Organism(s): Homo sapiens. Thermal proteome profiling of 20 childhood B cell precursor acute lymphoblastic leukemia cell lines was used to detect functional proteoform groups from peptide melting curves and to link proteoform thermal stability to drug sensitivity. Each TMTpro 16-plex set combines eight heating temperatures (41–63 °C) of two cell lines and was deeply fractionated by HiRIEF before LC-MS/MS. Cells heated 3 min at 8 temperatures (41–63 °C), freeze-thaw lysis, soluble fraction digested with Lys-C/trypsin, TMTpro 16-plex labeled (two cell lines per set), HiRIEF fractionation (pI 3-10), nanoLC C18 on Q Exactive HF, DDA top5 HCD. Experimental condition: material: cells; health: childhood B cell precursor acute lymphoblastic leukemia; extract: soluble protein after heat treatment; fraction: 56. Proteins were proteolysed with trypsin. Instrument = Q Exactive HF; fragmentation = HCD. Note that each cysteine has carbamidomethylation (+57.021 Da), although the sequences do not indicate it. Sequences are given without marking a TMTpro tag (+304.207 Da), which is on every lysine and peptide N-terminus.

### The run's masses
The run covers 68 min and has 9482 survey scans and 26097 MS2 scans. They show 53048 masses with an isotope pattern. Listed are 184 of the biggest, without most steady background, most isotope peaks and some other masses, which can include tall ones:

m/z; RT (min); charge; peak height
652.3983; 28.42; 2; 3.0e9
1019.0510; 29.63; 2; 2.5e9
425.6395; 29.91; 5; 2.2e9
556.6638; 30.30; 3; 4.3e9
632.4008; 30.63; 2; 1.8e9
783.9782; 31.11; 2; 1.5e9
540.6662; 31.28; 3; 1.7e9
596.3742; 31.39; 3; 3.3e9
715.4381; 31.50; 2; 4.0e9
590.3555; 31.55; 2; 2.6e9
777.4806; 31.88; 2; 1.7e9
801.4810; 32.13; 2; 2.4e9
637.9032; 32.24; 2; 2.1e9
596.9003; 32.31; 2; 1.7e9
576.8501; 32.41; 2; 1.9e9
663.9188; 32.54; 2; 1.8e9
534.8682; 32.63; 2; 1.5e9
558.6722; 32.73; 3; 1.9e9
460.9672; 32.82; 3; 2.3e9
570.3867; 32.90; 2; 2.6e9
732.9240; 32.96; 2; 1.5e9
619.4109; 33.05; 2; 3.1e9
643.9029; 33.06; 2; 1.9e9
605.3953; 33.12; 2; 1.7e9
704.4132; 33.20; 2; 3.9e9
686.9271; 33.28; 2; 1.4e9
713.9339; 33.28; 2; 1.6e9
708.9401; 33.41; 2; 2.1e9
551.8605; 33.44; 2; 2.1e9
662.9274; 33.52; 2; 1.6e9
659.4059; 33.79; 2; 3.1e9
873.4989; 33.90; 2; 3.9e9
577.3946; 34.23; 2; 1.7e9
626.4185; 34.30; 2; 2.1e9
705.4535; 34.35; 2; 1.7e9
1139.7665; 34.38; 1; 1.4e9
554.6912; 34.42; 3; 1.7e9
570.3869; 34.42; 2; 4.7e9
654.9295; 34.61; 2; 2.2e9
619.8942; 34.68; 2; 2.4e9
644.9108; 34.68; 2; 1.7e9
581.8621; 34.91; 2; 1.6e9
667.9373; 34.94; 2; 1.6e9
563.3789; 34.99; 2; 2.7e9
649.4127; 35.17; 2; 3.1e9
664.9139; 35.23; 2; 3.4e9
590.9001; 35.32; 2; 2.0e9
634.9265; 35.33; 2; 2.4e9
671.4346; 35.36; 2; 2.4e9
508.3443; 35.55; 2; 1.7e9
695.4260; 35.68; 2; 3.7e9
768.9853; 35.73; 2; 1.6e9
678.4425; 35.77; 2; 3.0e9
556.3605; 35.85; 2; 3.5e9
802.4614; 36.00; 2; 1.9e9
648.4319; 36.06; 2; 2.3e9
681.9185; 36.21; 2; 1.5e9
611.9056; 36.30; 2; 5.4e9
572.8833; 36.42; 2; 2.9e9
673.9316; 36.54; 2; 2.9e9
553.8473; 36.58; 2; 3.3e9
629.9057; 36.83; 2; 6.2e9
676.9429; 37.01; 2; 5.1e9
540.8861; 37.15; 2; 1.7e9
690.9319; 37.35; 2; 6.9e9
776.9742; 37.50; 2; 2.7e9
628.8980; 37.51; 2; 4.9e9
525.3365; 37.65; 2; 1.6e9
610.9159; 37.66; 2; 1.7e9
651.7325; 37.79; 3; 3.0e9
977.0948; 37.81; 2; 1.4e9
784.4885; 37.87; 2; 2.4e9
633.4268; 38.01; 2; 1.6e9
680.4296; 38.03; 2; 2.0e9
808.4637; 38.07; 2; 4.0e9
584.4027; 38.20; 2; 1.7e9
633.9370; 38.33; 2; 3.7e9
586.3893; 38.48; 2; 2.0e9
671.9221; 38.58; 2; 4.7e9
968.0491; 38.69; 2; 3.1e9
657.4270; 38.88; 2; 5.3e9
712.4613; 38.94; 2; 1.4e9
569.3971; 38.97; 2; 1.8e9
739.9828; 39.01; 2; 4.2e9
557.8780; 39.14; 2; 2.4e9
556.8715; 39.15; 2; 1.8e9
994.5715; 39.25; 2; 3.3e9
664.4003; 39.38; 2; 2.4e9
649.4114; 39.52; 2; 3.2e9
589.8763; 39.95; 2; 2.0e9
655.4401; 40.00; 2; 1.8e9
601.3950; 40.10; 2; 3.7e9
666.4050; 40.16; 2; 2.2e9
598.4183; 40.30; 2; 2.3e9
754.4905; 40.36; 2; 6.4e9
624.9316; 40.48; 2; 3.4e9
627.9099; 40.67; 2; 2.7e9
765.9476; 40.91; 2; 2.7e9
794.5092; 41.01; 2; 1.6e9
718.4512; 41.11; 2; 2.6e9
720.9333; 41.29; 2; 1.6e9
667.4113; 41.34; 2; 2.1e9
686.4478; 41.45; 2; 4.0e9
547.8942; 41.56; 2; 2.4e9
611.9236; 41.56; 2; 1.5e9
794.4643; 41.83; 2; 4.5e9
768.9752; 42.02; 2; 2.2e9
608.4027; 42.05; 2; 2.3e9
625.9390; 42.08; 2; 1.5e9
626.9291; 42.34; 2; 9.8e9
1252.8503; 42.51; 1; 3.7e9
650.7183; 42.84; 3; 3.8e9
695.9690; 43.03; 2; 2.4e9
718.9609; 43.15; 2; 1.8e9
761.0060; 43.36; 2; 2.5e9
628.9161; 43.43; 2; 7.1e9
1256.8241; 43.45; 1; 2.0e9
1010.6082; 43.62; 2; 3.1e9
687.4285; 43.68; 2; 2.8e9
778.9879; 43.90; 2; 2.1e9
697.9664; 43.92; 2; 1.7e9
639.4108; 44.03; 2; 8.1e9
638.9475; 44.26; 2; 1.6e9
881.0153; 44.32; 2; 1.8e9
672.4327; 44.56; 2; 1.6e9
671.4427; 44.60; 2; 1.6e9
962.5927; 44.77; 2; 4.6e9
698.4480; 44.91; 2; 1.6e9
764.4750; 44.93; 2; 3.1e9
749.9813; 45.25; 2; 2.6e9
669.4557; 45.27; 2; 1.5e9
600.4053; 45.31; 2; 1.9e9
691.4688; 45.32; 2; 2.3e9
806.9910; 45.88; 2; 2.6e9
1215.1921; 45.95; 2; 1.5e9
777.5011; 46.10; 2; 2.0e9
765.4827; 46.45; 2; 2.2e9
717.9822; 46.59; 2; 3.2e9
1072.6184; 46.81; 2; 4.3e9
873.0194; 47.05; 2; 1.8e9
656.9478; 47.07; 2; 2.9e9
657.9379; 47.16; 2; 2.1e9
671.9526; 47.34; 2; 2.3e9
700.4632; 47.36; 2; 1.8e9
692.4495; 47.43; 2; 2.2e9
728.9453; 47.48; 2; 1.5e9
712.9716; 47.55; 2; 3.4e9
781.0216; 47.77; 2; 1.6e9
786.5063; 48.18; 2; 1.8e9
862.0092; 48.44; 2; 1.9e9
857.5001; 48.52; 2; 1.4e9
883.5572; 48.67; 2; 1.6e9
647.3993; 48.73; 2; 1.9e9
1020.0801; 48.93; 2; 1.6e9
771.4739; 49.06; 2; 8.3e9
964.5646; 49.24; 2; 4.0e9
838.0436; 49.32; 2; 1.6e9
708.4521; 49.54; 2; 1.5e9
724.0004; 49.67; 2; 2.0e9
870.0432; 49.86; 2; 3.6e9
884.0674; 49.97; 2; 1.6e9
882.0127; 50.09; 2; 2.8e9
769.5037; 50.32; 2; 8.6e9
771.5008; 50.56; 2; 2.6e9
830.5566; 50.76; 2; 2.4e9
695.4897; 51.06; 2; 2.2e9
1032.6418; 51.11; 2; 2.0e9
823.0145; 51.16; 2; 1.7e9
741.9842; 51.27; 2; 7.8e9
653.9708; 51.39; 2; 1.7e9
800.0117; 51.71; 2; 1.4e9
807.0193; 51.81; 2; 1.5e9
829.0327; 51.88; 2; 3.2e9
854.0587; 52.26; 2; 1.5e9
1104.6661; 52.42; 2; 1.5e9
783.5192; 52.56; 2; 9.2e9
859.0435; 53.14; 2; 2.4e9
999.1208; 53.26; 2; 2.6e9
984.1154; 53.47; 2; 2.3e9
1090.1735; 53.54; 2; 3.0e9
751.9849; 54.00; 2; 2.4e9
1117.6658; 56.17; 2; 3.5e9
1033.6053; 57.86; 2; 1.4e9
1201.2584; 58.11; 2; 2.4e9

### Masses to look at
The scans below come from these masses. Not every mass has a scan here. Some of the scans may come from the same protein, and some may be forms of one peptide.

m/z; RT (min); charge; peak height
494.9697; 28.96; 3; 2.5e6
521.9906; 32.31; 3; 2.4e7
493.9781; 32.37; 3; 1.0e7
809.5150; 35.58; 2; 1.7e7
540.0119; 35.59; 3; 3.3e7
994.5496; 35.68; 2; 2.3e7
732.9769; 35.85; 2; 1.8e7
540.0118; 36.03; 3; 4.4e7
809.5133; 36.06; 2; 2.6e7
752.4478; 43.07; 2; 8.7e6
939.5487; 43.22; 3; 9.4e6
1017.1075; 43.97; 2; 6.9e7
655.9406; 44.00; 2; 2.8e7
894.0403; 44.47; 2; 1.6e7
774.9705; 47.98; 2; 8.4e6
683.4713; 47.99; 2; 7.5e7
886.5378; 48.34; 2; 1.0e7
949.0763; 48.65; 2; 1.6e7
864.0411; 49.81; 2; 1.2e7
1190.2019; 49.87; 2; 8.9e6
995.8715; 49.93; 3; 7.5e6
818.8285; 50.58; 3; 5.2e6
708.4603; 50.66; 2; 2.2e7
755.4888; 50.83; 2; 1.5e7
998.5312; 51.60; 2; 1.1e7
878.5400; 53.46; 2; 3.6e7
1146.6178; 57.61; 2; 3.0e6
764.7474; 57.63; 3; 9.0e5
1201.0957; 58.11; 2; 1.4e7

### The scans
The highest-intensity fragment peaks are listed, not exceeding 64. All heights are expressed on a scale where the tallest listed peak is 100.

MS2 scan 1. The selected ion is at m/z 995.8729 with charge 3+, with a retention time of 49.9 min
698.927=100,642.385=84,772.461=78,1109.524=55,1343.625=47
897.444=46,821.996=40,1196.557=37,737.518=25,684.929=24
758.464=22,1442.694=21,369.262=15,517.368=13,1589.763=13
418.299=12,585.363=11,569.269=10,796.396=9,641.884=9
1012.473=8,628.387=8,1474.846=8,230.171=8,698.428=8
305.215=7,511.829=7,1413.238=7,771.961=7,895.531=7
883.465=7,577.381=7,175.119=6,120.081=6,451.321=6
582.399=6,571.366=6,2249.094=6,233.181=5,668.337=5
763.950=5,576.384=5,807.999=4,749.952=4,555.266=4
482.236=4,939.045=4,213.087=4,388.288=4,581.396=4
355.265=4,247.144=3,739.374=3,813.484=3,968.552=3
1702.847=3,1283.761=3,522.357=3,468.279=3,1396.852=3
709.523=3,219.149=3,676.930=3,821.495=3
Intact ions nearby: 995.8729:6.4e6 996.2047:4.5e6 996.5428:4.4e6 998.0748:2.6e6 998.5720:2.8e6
Assignments: 175.119: y1, 482.236: y4, 569.269: y5, 668.337: y6, 739.374: y7, 796.396: y8, 897.444: y9, 1012.473: y10, 1109.524: y11, 555.266: y11^2, 1196.557: y12, 1343.625: y13, 1442.694: y14, 1589.763: y15, 1702.847: y16, 2249.094: y21, 737.518: b1, 369.262: b1^2, 511.829: b4^2, 585.363: b5^2, 1283.761: b6, 642.385: b6^2, 1396.852: b7, 698.927: b7^2, 772.461: b8^2, 821.996: b9^2, 895.531: b10^2, 939.045: b11^2, 763.950: b8-17^2, 813.484: b9-17^2, 709.523: a1, 213.087: int(PD), 219.149: int(FV-28), 247.144: int(FV), 120.081: immonium F, 305.215: cleaved tag
Proposed peptide: KPSTFNLFVFSPDTGAVSGSYR - 99%

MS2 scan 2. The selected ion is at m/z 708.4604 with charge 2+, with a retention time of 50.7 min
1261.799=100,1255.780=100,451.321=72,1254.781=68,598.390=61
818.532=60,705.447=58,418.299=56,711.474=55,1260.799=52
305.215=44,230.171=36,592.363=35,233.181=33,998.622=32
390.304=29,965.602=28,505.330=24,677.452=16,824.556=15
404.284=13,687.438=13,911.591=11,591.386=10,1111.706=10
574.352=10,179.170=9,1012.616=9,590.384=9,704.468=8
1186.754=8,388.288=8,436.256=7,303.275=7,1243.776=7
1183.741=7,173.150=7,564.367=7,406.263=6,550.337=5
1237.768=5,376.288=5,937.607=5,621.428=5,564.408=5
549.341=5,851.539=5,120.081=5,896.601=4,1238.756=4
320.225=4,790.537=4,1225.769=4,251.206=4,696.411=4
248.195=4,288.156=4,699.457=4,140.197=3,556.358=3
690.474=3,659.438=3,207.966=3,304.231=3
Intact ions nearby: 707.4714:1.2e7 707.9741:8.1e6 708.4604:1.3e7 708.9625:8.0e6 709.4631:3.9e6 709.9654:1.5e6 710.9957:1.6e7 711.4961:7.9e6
Assignments: 451.321: y1, 598.390: y2, 711.474: y3, 824.556: y4, 911.591: y5, 998.622: y6, 418.299: b1, 505.330: b2, 592.363: b3, 705.447: b4, 818.532: b5, 965.602: b6, 574.352: b3-18, 687.438: b4-18, 390.304: a1, 564.367: a3, 677.452: a4, 790.537: a5, 937.607: a6, 699.457: p-18^2, 288.156: int(SSI), 120.081: immonium F, 305.215: cleaved tag
Proposed peptide: LSSILFK - 99%

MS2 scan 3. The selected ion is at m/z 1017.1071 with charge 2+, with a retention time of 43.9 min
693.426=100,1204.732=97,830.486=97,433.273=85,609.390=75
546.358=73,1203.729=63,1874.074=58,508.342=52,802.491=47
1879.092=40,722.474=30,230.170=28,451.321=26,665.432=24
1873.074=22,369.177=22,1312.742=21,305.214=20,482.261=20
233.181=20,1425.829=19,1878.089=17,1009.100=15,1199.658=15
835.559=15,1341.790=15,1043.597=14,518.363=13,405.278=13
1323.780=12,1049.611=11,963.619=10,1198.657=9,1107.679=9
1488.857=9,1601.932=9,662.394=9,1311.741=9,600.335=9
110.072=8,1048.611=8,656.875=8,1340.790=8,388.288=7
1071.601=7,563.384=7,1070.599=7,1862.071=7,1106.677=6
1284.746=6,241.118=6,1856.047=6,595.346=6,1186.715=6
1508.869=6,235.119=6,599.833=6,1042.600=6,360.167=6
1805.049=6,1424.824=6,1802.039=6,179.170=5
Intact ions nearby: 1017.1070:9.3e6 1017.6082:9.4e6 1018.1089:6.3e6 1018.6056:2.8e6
Assignments: 451.321: y1, 508.342: y2, 609.390: y3, 722.474: y4, 835.559: y5, 963.619: y6, 1106.677: y7, 1203.729: y8, 1340.790: y9, 433.273: b1, 546.358: b2, 693.426: b3, 830.486: b4, 1070.599: b6, 1198.657: b7, 599.833: b7^2, 1311.741: b8, 1424.824: b9, 405.278: a1, 518.363: a2, 665.432: a3, 802.491: a4, 1042.600: a6, 235.119: int(HP), 241.118: int(PE[Methyl]), 369.177: int(PE[Methyl]Q), 482.261: int(PE[Methyl]QL), 595.346: int(PE[Methyl]QLI), 110.072: immonium H, 305.214: cleaved tag, 600.335: b7^2 iso1, 1071.601: b6 iso1
Proposed peptide: QLFHPE[Methyl]QLITGK - 80% / QIFHPE[Methyl]QLITGK - 10%

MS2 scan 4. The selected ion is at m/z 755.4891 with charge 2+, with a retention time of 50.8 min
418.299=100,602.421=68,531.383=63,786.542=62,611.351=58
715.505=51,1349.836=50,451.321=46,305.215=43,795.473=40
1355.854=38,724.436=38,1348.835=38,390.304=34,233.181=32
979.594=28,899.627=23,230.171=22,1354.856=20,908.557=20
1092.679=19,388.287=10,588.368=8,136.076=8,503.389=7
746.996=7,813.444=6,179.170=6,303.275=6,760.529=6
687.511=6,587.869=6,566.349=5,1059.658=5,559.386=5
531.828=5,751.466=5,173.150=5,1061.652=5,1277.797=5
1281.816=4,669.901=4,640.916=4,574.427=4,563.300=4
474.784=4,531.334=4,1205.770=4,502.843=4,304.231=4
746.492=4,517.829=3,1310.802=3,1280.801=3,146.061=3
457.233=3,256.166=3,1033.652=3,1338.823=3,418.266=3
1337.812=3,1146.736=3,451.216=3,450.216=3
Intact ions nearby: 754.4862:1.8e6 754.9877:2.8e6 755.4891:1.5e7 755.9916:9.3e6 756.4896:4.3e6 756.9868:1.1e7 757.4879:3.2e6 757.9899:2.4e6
Assignments: 451.321: y1, 611.351: y2, 724.436: y3, 795.473: y4, 908.557: y5, 979.594: y6, 1092.679: y7, 418.299: b1, 531.383: b2, 602.421: b3, 715.505: b4, 786.542: b5, 899.627: b6, 1059.658: b7, 390.304: a1, 503.389: a2, 574.427: a3, 687.511: a4, 256.166: int(ALA), 305.215: cleaved tag
Proposed peptide: LIALAICK - 99%

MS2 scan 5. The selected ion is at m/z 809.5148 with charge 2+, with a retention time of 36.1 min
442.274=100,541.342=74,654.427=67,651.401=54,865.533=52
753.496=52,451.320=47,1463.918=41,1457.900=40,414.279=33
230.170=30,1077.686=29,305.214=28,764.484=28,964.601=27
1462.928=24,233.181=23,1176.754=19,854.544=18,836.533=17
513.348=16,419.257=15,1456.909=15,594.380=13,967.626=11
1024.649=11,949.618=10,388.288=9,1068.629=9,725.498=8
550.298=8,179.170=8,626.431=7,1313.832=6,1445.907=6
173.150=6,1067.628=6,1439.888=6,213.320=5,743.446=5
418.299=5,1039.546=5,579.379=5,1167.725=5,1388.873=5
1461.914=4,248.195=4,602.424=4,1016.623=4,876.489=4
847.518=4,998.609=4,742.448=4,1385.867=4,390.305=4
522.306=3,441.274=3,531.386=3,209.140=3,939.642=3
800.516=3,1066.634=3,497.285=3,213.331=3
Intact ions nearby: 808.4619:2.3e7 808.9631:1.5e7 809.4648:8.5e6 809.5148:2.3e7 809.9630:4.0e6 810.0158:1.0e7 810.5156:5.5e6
Assignments: 451.320: y1, 594.380: y2, 651.401: y3, 764.484: y4, 865.533: y5, 964.601: y6, 1077.686: y7, 1176.754: y8, 442.274: b1, 541.342: b2, 654.427: b3, 753.496: b4, 854.544: b5, 967.626: b6, 1024.649: b7, 847.518: y5-18, 836.533: b5-18, 949.618: b6-18, 414.279: a1, 513.348: a2, 626.431: a3, 725.498: a4, 800.516: p-18^2, 305.214: cleaved tag
Proposed peptide: HVLVTLGE[Methyl]K - 90%

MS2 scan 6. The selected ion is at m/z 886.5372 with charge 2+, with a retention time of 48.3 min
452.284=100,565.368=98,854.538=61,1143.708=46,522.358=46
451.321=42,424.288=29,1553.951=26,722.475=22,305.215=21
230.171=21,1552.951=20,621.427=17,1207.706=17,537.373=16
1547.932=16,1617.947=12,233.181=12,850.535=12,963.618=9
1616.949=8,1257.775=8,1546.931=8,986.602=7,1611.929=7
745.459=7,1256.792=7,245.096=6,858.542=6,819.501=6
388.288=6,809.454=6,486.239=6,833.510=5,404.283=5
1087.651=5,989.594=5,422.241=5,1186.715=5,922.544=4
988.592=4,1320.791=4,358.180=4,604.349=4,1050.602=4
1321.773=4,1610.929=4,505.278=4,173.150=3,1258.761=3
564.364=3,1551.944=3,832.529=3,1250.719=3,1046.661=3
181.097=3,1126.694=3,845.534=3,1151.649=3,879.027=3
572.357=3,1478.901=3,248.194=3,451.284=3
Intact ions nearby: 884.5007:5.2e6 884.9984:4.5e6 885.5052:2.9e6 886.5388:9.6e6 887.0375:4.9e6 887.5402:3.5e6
Assignments: 451.321: y1, 522.358: y2, 621.427: y3, 722.475: y4, 850.535: y5, 963.618: y6, 1207.706: y8, 1320.791: y9, 452.284: b1, 565.368: b2, 809.454: b4, 922.544: b5, 1050.602: b6, 1151.649: b7, 1250.719: b8, 832.529: y5-18, 833.510: y5-17, 1046.661: y7-64, 1143.708: y8-64, 1256.792: y9-64, 745.459: b4-64, 858.542: b5-64, 986.602: b6-64, 1087.651: b7-64, 1186.715: b8-64, 424.288: a1, 537.373: a2, 854.538: p-64^2, 245.096: int(PM[Oxidation]), 358.180: int(LPM[Oxidation]), 486.239: int(PM[Oxidation]LQ), 305.215: cleaved tag
Proposed peptide: FLPM[Oxidation]LQTVAK - 99%

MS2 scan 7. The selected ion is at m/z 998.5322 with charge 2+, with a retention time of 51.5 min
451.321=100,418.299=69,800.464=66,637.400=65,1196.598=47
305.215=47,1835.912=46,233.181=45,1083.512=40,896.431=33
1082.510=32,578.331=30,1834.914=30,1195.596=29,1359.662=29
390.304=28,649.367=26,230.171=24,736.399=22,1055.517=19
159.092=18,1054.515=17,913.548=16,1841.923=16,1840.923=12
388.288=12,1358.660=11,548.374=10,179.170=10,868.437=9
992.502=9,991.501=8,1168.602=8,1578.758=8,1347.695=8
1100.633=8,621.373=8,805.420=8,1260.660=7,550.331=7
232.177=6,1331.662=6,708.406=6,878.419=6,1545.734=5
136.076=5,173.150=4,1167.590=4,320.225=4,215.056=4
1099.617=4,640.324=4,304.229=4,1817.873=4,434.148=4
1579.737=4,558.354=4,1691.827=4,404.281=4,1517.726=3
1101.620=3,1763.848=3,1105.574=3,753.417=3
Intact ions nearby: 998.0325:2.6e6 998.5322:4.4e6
Assignments: 451.321: y1, 637.400: y2, 800.464: y3, 913.548: y4, 418.299: b1, 578.331: b2, 649.367: b3, 736.399: b4, 896.431: b5, 1082.510: b6, 1195.596: b7, 1358.660: b8, 878.419: b5-18, 390.304: a1, 550.331: a2, 621.373: a3, 708.406: a4, 868.437: a5, 1054.515: a6, 434.148: int(SCW), 136.076: immonium Y, 159.092: immonium W, 305.215: cleaved tag, 1055.517: a6 iso1, 1083.512: b6 iso1, 1196.598: b7 iso1, 1359.662: b8 iso1
Proposed peptide: LCASCWIYWK as its M+1 isotope - 99%

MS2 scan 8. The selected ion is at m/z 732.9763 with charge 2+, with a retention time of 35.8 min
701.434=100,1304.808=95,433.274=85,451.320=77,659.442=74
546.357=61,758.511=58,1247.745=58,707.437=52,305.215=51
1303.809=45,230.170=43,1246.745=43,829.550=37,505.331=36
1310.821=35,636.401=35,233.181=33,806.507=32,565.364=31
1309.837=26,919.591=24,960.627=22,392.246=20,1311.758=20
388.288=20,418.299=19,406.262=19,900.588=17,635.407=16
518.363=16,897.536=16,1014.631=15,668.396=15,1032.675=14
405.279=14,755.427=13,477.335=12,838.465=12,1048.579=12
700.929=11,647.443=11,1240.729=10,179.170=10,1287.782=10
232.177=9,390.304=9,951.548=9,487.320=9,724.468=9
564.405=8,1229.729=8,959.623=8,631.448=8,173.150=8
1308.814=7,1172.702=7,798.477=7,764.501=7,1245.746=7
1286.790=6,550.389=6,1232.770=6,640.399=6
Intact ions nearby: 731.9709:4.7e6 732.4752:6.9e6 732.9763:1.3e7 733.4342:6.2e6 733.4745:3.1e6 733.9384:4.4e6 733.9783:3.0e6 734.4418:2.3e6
Assignments: 451.320: y1, 565.364: y2, 636.401: y3, 707.437: y4, 806.507: y5, 919.591: y6, 1032.675: y7, 433.274: b1, 546.357: b2, 659.442: b3, 758.511: b4, 829.550: b5, 900.588: b6, 1014.631: b7, 405.279: a1, 518.363: a2, 631.448: a3, 724.468: p-17^2, 305.215: cleaved tag
Proposed peptide: QILVAANK - 99%

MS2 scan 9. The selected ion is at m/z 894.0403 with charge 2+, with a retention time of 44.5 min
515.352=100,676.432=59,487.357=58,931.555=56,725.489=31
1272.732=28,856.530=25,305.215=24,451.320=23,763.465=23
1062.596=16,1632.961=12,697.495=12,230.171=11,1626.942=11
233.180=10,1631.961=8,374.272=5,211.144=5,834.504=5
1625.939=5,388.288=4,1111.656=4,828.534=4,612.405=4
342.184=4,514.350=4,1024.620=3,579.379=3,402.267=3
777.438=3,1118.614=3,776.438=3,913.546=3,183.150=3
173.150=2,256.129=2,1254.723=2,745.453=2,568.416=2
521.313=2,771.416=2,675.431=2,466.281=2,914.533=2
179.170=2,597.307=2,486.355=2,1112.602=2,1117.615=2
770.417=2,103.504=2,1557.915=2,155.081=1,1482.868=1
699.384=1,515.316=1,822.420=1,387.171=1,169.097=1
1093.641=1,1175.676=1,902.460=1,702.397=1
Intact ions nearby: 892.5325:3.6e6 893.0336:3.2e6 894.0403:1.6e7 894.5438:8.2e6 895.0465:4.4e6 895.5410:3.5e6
Assignments: 451.320: y1, 579.379: y2, 676.432: y3, 763.465: y4, 834.504: y5, 931.555: y6, 466.281: y6^2, 1062.596: y7, 1175.676: y8, 1272.732: y9, 402.267: b1, 515.352: b2, 612.405: b3, 725.489: b4, 856.530: b5, 1024.620: b7, 1111.656: b8, 745.453: y4-18, 913.546: y6-18, 914.533: y6-17, 1254.723: y9-18, 1093.641: b8-18, 374.272: a1, 487.357: a2, 697.495: a4, 828.534: a5, 169.097: int(PA), 183.150: int(IP-28), 211.144: int(IP), 256.129: int(PAS), 342.184: int(PIM), 387.171: int(MPAS), 597.307: int(PIMPAS), 305.215: cleaved tag
Proposed peptide: PIPIMPASPQK - 99%

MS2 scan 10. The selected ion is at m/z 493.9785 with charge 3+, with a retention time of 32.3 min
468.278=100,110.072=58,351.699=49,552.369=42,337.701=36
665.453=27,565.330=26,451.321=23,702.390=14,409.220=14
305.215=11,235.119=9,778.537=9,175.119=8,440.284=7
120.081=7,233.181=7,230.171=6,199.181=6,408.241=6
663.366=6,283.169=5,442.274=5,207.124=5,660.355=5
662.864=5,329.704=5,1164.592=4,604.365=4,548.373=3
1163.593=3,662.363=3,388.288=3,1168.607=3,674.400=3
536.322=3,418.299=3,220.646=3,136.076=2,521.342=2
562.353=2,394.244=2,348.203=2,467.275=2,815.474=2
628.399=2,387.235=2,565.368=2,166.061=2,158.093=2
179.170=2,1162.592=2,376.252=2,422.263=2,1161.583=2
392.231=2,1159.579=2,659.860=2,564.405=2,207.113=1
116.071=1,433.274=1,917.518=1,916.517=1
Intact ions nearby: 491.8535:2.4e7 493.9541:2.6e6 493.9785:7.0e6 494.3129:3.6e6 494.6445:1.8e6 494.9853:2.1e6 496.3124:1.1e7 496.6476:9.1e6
Assignments: 451.321: y1, 552.369: y2, 665.453: y3, 778.537: y4, 468.278: b1, 565.330: b2, 702.390: b3, 351.699: b3^2, 815.474: b4, 408.241: b4^2, 440.284: a1, 674.400: a3, 207.124: int(PH-28), 235.119: int(PH), 348.203: int(PHL), 110.072: immonium H, 136.076: immonium Y, 305.215: cleaved tag
Proposed peptide: YPHLITK - 99%

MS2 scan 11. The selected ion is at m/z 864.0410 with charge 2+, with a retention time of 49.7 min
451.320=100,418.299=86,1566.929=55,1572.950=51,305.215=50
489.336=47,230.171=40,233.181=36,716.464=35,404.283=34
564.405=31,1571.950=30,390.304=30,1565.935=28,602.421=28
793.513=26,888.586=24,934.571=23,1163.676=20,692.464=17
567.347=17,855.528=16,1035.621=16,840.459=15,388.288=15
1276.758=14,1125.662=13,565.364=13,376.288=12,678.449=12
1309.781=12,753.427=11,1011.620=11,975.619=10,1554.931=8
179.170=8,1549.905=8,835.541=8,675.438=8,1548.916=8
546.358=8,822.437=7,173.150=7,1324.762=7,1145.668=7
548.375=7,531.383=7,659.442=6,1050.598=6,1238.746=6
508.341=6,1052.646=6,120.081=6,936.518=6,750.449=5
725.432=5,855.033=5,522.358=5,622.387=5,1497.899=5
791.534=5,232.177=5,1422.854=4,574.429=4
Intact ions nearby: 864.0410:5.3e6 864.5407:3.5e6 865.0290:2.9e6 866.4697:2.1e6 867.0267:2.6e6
Assignments: 451.320: y1, 564.405: y2, 692.464: y3, 793.513: y4, 1011.620: y6, 1125.662: y7, 1238.746: y8, 1309.781: y9, 418.299: b1, 489.336: b2, 602.421: b3, 716.464: b4, 934.571: b6, 1035.621: b7, 1163.676: b8, 1276.758: b9, 675.438: y3-17, 1145.668: b8-18, 390.304: a1, 574.429: a3, 855.033: p-18^2, 855.528: p-17^2, 120.081: immonium F, 305.215: cleaved tag
Proposed peptide: LALNFATQIK - 99%

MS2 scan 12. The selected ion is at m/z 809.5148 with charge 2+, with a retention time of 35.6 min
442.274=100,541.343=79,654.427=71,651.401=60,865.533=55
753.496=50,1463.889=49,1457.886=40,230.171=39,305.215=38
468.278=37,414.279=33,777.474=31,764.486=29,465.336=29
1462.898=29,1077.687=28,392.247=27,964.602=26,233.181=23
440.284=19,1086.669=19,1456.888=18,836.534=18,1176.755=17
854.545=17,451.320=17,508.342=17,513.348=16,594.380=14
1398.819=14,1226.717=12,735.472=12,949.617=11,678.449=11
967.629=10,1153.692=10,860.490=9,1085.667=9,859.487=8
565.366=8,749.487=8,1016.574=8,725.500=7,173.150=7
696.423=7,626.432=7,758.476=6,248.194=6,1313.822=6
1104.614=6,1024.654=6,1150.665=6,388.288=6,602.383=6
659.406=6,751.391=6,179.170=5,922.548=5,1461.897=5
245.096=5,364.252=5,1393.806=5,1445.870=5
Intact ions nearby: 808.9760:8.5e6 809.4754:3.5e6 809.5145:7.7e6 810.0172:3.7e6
The same precursor as scan 5. The peaks in common include that scan's y1, y2, y3, y4, y5, y6, y7 and y8.
Assignments: 451.320: y1, 594.380: y2, 651.401: y3, 764.486: y4, 865.533: y5, 964.602: y6, 1077.687: y7, 1176.755: y8, 442.274: b1, 541.343: b2, 654.427: b3, 753.496: b4, 854.545: b5, 967.629: b6, 1024.654: b7, 836.534: b5-18, 949.617: b6-18, 414.279: a1, 513.348: a2, 626.432: a3, 725.500: a4, 305.215: cleaved tag
Proposed peptide: HVLVTLGE[Methyl]K - 90%

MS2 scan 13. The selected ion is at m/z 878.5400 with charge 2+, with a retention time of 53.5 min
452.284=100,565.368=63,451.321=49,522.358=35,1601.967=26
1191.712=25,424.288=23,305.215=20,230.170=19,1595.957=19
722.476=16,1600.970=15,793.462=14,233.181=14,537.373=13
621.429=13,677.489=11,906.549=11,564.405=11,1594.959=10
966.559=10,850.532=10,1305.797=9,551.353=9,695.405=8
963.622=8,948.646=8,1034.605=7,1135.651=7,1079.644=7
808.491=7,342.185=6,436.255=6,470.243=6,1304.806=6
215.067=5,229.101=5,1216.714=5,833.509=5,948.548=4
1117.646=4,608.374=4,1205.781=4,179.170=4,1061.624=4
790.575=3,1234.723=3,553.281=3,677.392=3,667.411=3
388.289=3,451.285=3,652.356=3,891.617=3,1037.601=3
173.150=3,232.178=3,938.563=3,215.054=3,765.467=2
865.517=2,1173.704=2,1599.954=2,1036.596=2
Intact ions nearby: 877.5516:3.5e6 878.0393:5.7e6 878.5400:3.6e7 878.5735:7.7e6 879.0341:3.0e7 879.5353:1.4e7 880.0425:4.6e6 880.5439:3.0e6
Relative to scan 6, this peptide measures about 15.99 Da lighter. Recurring here: that scan's b1, b2, y1, y2, y3, y4, y5 and y6. Shifted by that mass: that scan's b4 to 793.462, b5 to 906.549, b6 to 1034.605, b7 to 1135.651, b8 to 1234.723.
Assignments: 451.321: y1, 522.358: y2, 621.429: y3, 722.476: y4, 850.532: y5, 963.622: y6, 1191.712: y8, 1304.806: y9, 452.284: b1, 565.368: b2, 793.462: b4, 906.549: b5, 1034.605: b6, 1135.651: b7, 1234.723: b8, 833.509: y5-17, 1173.704: y8-18, 1117.646: b7-18, 1216.714: b8-18, 424.288: a1, 537.373: a2, 765.467: a4, 229.101: int(PM), 342.185: int(LPM), 470.243: int(PMLQ), 305.215: cleaved tag
Proposed peptide: FLPMLQTVAK - 99%

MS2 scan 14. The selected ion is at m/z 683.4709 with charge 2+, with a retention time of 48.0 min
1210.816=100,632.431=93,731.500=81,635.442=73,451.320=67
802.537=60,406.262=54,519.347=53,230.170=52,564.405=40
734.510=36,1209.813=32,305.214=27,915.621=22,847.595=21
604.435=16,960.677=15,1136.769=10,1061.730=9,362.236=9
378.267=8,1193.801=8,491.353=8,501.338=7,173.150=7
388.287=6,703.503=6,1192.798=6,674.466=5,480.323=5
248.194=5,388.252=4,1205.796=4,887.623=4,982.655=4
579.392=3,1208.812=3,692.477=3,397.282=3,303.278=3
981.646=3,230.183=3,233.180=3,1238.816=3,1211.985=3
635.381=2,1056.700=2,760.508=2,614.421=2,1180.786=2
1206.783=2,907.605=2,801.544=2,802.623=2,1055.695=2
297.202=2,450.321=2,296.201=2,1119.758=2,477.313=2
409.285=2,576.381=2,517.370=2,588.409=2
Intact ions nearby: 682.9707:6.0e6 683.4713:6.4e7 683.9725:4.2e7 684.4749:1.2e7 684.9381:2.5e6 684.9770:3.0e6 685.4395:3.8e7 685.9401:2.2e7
Assignments: 451.320: y1, 564.405: y2, 635.442: y3, 734.510: y4, 847.595: y5, 960.677: y6, 406.262: b1, 519.347: b2, 632.431: b3, 731.500: b4, 802.537: b5, 915.621: b6, 501.338: b2-18, 614.421: b3-18, 378.267: a1, 491.353: a2, 604.435: a3, 703.503: a4, 887.623: a6, 674.466: p-18^2, 397.282: int(LLVA), 305.214: cleaved tag
Proposed peptide: TLLVALK - 99%

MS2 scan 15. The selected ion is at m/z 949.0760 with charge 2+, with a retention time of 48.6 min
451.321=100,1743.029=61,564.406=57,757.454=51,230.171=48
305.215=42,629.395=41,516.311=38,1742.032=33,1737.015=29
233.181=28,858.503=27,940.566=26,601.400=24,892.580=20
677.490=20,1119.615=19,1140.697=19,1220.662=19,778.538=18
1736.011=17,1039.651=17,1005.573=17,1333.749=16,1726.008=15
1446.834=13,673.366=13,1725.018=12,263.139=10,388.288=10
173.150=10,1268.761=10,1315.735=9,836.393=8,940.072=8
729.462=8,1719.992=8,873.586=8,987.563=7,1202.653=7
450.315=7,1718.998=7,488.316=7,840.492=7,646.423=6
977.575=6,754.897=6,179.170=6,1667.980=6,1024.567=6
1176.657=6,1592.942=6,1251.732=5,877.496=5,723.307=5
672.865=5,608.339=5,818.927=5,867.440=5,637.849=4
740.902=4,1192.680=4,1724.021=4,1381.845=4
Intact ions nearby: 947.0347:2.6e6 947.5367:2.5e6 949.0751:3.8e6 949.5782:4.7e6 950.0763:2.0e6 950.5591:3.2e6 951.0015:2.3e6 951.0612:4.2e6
Assignments: 451.321: y1, 564.406: y2, 677.490: y3, 778.538: y4, 892.580: y5, 1039.651: y6, 1140.697: y7, 1268.761: y8, 1381.845: y9, 516.311: b2, 629.395: b3, 757.454: b4, 858.503: b5, 1005.573: b6, 1119.615: b7, 1220.662: b8, 1333.749: b9, 1446.834: b10, 1251.732: y8-17, 840.492: b5-18, 987.563: b6-18, 1202.653: b8-18, 1315.735: b9-18, 488.316: a2, 601.400: a3, 729.462: a4, 977.575: a6, 940.072: p-18^2, 940.566: p-17^2, 305.215: cleaved tag
Proposed peptide: PNLQTFNTILK - 99%

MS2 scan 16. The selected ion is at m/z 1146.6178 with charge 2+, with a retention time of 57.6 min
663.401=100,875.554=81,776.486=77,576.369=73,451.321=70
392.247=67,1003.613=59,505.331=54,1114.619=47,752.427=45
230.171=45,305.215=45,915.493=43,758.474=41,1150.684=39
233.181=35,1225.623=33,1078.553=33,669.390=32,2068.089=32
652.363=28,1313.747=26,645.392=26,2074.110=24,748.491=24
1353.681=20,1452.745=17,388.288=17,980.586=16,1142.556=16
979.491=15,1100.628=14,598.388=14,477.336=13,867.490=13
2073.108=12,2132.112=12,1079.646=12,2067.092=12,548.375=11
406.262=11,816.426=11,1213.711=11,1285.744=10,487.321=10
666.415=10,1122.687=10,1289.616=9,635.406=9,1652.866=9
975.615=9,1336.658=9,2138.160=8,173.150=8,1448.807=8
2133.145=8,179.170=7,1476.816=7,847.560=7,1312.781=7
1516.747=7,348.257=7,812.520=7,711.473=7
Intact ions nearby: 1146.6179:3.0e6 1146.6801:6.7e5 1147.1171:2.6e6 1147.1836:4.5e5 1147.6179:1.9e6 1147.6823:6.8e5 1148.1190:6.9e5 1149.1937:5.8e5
Assignments: 451.321: y1, 669.390: y2, 816.426: y3, 979.491: y4, 1142.556: y5, 1289.616: y6, 1516.747: y8, 392.247: b1, 505.331: b2, 576.369: b3, 663.401: b4, 776.486: b5, 875.554: b6, 1003.613: b7, 1150.684: b8, 1313.747: b9, 1476.816: b10, 652.363: y2-17, 752.427: y3-64, 915.493: y4-64, 1078.553: y5-64, 1225.623: y6-64, 1353.681: y7-64, 1452.745: y8-64, 1652.866: y10-64, 487.321: b2-18, 645.392: b4-18, 758.474: b5-18, 477.336: a2, 548.375: a3, 635.406: a4, 748.491: a5, 847.560: a6, 975.615: a7, 1122.687: a8, 1285.744: a9, 1448.807: a10, 1114.619: p-64^2, 305.215: cleaved tag
Proposed peptide: SLASIVQFYYM[Oxidation]W[Dioxidation]K - 90%

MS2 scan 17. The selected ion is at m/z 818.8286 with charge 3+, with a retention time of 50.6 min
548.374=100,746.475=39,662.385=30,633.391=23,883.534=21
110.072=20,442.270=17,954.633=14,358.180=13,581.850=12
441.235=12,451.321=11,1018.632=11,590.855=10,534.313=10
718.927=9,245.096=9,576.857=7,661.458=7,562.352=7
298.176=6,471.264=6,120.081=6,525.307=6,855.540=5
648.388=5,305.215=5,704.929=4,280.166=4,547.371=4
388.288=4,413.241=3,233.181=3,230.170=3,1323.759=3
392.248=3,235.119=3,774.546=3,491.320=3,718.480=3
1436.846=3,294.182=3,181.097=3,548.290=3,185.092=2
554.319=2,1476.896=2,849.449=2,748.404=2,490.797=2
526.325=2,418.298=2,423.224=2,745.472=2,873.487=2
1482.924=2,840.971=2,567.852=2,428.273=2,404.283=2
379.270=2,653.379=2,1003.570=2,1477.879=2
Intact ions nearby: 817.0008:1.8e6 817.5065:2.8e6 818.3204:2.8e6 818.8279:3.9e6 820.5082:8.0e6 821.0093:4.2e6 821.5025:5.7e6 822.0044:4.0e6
Assignments: 451.321: y1, 548.374: y2, 661.458: y3, 774.546: y4, 1018.632: y6, 392.248: b1, 491.320: b2, 562.352: b3, 633.391: b4, 746.475: b5, 883.534: b6, 442.270: b6^2, 490.797: b7^2, 534.313: b8^2, 590.855: b9^2, 1323.759: b10, 662.385: b10^2, 1436.846: b11, 718.927: b11^2, 840.971: b13^2, 954.633: y6-64, 525.307: b8-18^2, 581.850: b9-18^2, 653.379: b10-18^2, 718.480: a5, 855.540: a6, 185.092: int(PS), 235.119: int(HP), 245.096: int(PM[Oxidation]), 280.166: int(PSL-18), 298.176: int(PSL), 358.180: int(IPM[Oxidation]), 441.235: int(PSLE[Methyl]), 471.264: int(IPM[Oxidation]L), 554.319: int(PSLE[Methyl]I), 110.072: immonium H, 305.215: cleaved tag
Proposed peptide: SVAAIHPSLE[Methyl]IPM[Oxidation]LIPK - 90%

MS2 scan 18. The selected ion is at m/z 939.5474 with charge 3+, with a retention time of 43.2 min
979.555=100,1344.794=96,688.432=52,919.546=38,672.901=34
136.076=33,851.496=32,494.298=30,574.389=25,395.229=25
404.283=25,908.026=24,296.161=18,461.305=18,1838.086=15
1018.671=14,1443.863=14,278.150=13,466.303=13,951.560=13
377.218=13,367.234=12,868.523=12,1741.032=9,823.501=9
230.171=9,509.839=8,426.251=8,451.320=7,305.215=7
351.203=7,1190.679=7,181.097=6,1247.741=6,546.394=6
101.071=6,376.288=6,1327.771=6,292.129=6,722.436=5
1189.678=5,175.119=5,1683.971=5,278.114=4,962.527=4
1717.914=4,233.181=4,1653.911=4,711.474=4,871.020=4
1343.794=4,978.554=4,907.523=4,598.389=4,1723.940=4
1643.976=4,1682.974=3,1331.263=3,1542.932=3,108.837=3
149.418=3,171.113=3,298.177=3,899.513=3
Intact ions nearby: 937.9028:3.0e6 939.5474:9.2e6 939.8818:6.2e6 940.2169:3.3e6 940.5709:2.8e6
Assignments: 175.119: y1, 1018.671: y6, 509.839: y6^2, 1247.741: y9, 1344.794: y10, 672.901: y10^2, 1443.863: y11, 722.436: y11^2, 1542.932: y12, 1643.976: y13, 1741.032: y14, 871.020: y14^2, 1838.086: y15, 919.546: y15^2, 404.283: b1, 461.305: b2, 574.389: b3, 688.432: b4, 851.496: b5, 979.555: b6, 1327.771: y10-17, 962.527: b6-17, 376.288: a1, 546.394: a3, 823.501: a5, 951.560: a6, 171.113: int(GI), 278.114: int(NY), 278.150: int(PPT-18), 292.129: int(YQ), 296.161: int(PPT), 298.177: int(PTV), 395.229: int(PPTV), 494.298: int(PPTVV), 101.071: immonium Q, 136.076: immonium Y, 305.215: cleaved tag
Proposed peptide: VGINYQPPTVVPGGDLAKVQR - 99%

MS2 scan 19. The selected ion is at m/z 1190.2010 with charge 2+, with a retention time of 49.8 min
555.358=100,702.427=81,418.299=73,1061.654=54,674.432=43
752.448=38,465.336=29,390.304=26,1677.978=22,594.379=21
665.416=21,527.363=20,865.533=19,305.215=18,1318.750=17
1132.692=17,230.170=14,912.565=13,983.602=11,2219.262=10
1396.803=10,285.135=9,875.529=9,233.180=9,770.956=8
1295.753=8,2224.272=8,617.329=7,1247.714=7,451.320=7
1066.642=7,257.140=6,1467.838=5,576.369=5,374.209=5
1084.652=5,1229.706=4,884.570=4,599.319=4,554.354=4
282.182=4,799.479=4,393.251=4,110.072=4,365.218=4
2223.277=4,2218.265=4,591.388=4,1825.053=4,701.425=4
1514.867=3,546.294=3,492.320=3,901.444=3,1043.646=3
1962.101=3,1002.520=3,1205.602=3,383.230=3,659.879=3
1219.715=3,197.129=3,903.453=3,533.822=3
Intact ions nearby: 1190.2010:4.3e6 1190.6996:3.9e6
Assignments: 451.320: y1, 594.379: y2, 665.416: y3, 752.448: y4, 865.533: y5, 1061.654: y7, 1132.692: y8, 1295.753: y9, 1396.803: y10, 1467.838: y11, 1677.978: y13, 1825.053: y14, 1962.101: y15, 418.299: b1, 555.358: b2, 702.427: b3, 799.479: b4, 912.565: b5, 983.602: b6, 1084.652: b7, 1247.714: b8, 1318.750: b9, 659.879: b9^2, 1514.867: b11, 576.369: y2-18, 1043.646: y7-18, 1066.642: b7-18, 1229.706: b8-18, 390.304: a1, 527.363: a2, 674.432: a3, 884.570: a5, 1219.715: a8, 197.129: int(PV), 257.140: int(HF-28), 282.182: int(PLA), 285.135: int(HF), 383.230: int(PLAT), 546.294: int(PLATY), 617.329: int(PLATYA), 110.072: immonium H, 305.215: cleaved tag
Proposed peptide: IHFPLATYAPVISAE[Methyl]K - 90%

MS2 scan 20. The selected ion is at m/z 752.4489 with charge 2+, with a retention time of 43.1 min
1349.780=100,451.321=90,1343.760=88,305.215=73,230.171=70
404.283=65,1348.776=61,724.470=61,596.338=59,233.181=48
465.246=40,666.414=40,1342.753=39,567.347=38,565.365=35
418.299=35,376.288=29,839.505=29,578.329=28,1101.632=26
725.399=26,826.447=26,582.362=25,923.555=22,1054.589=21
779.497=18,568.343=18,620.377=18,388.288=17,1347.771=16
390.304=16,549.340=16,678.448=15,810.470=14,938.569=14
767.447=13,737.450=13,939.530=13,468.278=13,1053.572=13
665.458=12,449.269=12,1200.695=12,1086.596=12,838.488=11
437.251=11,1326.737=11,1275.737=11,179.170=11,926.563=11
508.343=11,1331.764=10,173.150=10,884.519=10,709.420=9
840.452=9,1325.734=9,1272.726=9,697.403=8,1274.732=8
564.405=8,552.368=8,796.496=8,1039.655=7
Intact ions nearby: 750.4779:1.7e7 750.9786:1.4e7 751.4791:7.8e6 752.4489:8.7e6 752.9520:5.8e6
Assignments: 451.321: y1, 508.343: y2, 666.414: y4, 737.450: y5, 884.519: y6, 1086.596: y8, 418.299: b1, 549.340: b2, 620.377: b3, 767.447: b4, 838.488: b5, 1053.572: b8, 390.304: a1, 305.215: cleaved tag
Proposed peptide: IMAFAGTGK - 70% / IMAFATGGK - 30%

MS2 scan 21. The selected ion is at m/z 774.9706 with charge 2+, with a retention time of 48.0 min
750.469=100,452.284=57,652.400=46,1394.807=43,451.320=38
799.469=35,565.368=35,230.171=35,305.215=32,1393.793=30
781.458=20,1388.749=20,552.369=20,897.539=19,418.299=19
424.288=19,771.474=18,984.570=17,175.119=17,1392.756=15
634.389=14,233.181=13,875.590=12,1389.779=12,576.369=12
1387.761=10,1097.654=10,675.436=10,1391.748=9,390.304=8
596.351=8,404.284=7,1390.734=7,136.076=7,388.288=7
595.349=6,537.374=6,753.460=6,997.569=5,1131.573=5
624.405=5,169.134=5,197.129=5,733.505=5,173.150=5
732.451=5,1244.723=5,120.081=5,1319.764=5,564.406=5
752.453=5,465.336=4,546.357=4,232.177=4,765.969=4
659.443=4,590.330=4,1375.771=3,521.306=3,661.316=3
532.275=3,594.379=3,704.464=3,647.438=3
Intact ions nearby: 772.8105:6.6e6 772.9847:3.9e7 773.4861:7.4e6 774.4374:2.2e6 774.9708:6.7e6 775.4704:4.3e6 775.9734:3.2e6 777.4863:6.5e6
Assignments: 451.320: y1, 552.369: y2, 750.469: y4, 897.539: y5, 984.570: y6, 1097.654: y7, 452.284: b1, 565.368: b2, 652.400: b3, 799.469: b4, 997.569: b6, 634.389: b3-18, 781.458: b4-18, 424.288: a1, 537.374: a2, 624.405: a3, 771.474: a4, 765.969: p-18^2, 120.081: immonium F, 305.215: cleaved tag
Proposed peptide: FLSFPTTK - 99%

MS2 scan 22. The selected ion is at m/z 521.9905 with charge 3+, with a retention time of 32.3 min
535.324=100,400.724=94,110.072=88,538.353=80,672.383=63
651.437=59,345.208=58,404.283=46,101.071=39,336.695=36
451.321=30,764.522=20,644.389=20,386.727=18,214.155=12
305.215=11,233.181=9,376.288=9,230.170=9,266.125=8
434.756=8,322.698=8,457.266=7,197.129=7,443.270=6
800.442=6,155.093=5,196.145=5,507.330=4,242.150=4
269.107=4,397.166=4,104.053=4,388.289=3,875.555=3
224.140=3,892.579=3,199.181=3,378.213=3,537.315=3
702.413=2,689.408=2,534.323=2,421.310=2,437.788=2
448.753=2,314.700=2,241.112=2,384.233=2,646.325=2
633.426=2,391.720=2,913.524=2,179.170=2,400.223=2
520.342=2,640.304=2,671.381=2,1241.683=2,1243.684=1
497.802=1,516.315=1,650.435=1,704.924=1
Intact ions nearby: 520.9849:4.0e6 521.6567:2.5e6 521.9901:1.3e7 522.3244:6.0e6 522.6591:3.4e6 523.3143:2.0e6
Assignments: 451.321: y1, 538.353: y2, 651.437: y3, 764.522: y4, 892.579: y5, 404.283: b1, 535.324: b2, 672.383: b3, 336.695: b3^2, 800.442: b4, 400.724: b4^2, 913.524: b5, 457.266: b5^2, 520.342: y2-18, 633.426: y3-18, 875.555: y5-17, 437.788: y5-18^2, 391.720: b4-18^2, 448.753: b5-17^2, 376.288: a1, 507.330: a2, 644.389: a3, 516.315: p-17^3, 214.155: int(QI-28), 241.112: int(MH-28), 242.150: int(QI), 266.125: int(HQ), 269.107: int(MH), 397.166: int(MHQ), 101.071: immonium Q, 104.053: immonium M, 110.072: immonium H, 305.215: cleaved tag
Proposed peptide: VMHQIISK - 99%

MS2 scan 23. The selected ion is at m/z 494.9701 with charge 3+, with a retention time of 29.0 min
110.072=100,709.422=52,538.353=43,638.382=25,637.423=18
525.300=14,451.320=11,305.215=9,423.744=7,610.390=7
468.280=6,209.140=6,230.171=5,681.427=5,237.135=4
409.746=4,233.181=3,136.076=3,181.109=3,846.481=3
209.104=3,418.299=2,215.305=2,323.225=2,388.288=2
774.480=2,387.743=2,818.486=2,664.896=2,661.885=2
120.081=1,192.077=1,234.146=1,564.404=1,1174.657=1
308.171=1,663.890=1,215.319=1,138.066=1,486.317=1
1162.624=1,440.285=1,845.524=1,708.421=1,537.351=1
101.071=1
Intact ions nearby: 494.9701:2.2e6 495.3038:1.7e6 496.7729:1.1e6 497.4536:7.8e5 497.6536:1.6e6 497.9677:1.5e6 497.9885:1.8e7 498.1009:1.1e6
Assignments: 451.320: y1, 538.353: y2, 637.423: y3, 774.480: y4, 387.743: y4^2, 845.524: y5, 468.280: b1, 525.300: b2, 638.382: b3, 709.422: b4, 846.481: b5, 423.744: b5^2, 440.285: a1, 610.390: a3, 681.427: a4, 818.486: a5, 181.109: int(AH-28), 209.104: int(AH), 209.140: int(HV-28), 237.135: int(HV), 308.171: int(AHV), 110.072: immonium H, 136.076: immonium Y, 305.215: cleaved tag
Proposed peptide: YGLAHVSK - 99%

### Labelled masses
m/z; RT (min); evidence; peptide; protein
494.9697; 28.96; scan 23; YGLAHVSK; IDUA
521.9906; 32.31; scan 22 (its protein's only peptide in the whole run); VMHQIISK; ARHGAP45 (rests on one peptide)
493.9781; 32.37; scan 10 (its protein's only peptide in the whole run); YPHLITK; RAD54L2 (rests on one peptide)
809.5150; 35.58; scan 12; HVLVTLGE[Methyl]K; MYL6
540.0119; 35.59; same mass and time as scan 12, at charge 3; HVLVTLGE[Methyl]K; MYL6
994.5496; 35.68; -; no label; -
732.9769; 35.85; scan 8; QILVAANK; TPRKB
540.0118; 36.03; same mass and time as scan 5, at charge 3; HVLVTLGE[Methyl]K; MYL6
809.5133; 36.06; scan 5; HVLVTLGE[Methyl]K; MYL6
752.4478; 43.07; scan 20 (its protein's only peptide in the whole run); IMAFAGTGK (uncertain); FBH1, if the peptide is right (rests on one peptide)
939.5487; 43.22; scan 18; VGINYQPPTVVPGGDLAKVQR; TUBA1A (or a close relative)
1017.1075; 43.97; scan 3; QLFHPE[Methyl]QLITGK (I or L uncertain); TUBA1A (or a close relative)
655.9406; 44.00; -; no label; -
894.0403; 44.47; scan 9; PIPIMPASPQK; DNM1L
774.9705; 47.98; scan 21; FLSFPTTK; HBA of Bos taurus (or a close relative), a contaminant
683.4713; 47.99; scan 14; TLLVALK; PPP2CA (or a close relative)
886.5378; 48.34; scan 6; FLPM[Oxidation]LQTVAK; MYL6
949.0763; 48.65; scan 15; PNLQTFNTILK; PTCD3
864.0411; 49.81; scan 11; LALNFATQIK; DIAPH2
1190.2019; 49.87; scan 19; IHFPLATYAPVISAE[Methyl]K; TUBA1A (or a close relative)
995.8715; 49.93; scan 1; KPSTFNLFVFSPDTGAVSGSYR; IDUA
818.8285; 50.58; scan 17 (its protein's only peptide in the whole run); SVAAIHPSLE[Methyl]IPM[Oxidation]LIPK; PRPSAP2 (rests on one peptide)
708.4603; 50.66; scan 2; LSSILFK; DIAPH2
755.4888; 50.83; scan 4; LIALAICK; THOC2
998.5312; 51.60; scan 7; LCASCWIYWK as its M+1 isotope; MTA2
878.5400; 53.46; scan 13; FLPMLQTVAK; MYL6
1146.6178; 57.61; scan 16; SLASIVQFYYM[Oxidation]W[Dioxidation]K; MTA2
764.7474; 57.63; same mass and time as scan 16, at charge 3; SLASIVQFYYM[Oxidation]W[Dioxidation]K; MTA2
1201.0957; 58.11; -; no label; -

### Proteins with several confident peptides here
- Scans 1 and 23: 2 peptides of Alpha-L-iduronidase (IDUA, P35475). These scans cover residues 167-174 and 598-619 of its 653 residues.
- Scans 2 and 11: 2 peptides of Protein diaphanous homolog 2 (DIAPH2, O60879). These scans cover residues 674-683 and 794-800 of its 1101 residues.
- Scans 3, 18 and 19: 3 peptides of Tubulin alpha-1A chain (TUBA1A, Q71U36). These scans cover residues 85-96, 265-280 and 353-373 of its 451 residues. Each could also come from a close relative.
- Scans 5, 6, 12 and 13: 2 peptides of Myosin light polypeptide 6 (MYL6, P60660). These scans cover residues 70-79 and 111-119 of its 151 residues.
- Scans 7 and 16: 2 peptides of Metastasis-associated protein MTA2 (MTA2, O94776). These scans cover residues 299-311 and 390-399 of its 668 residues.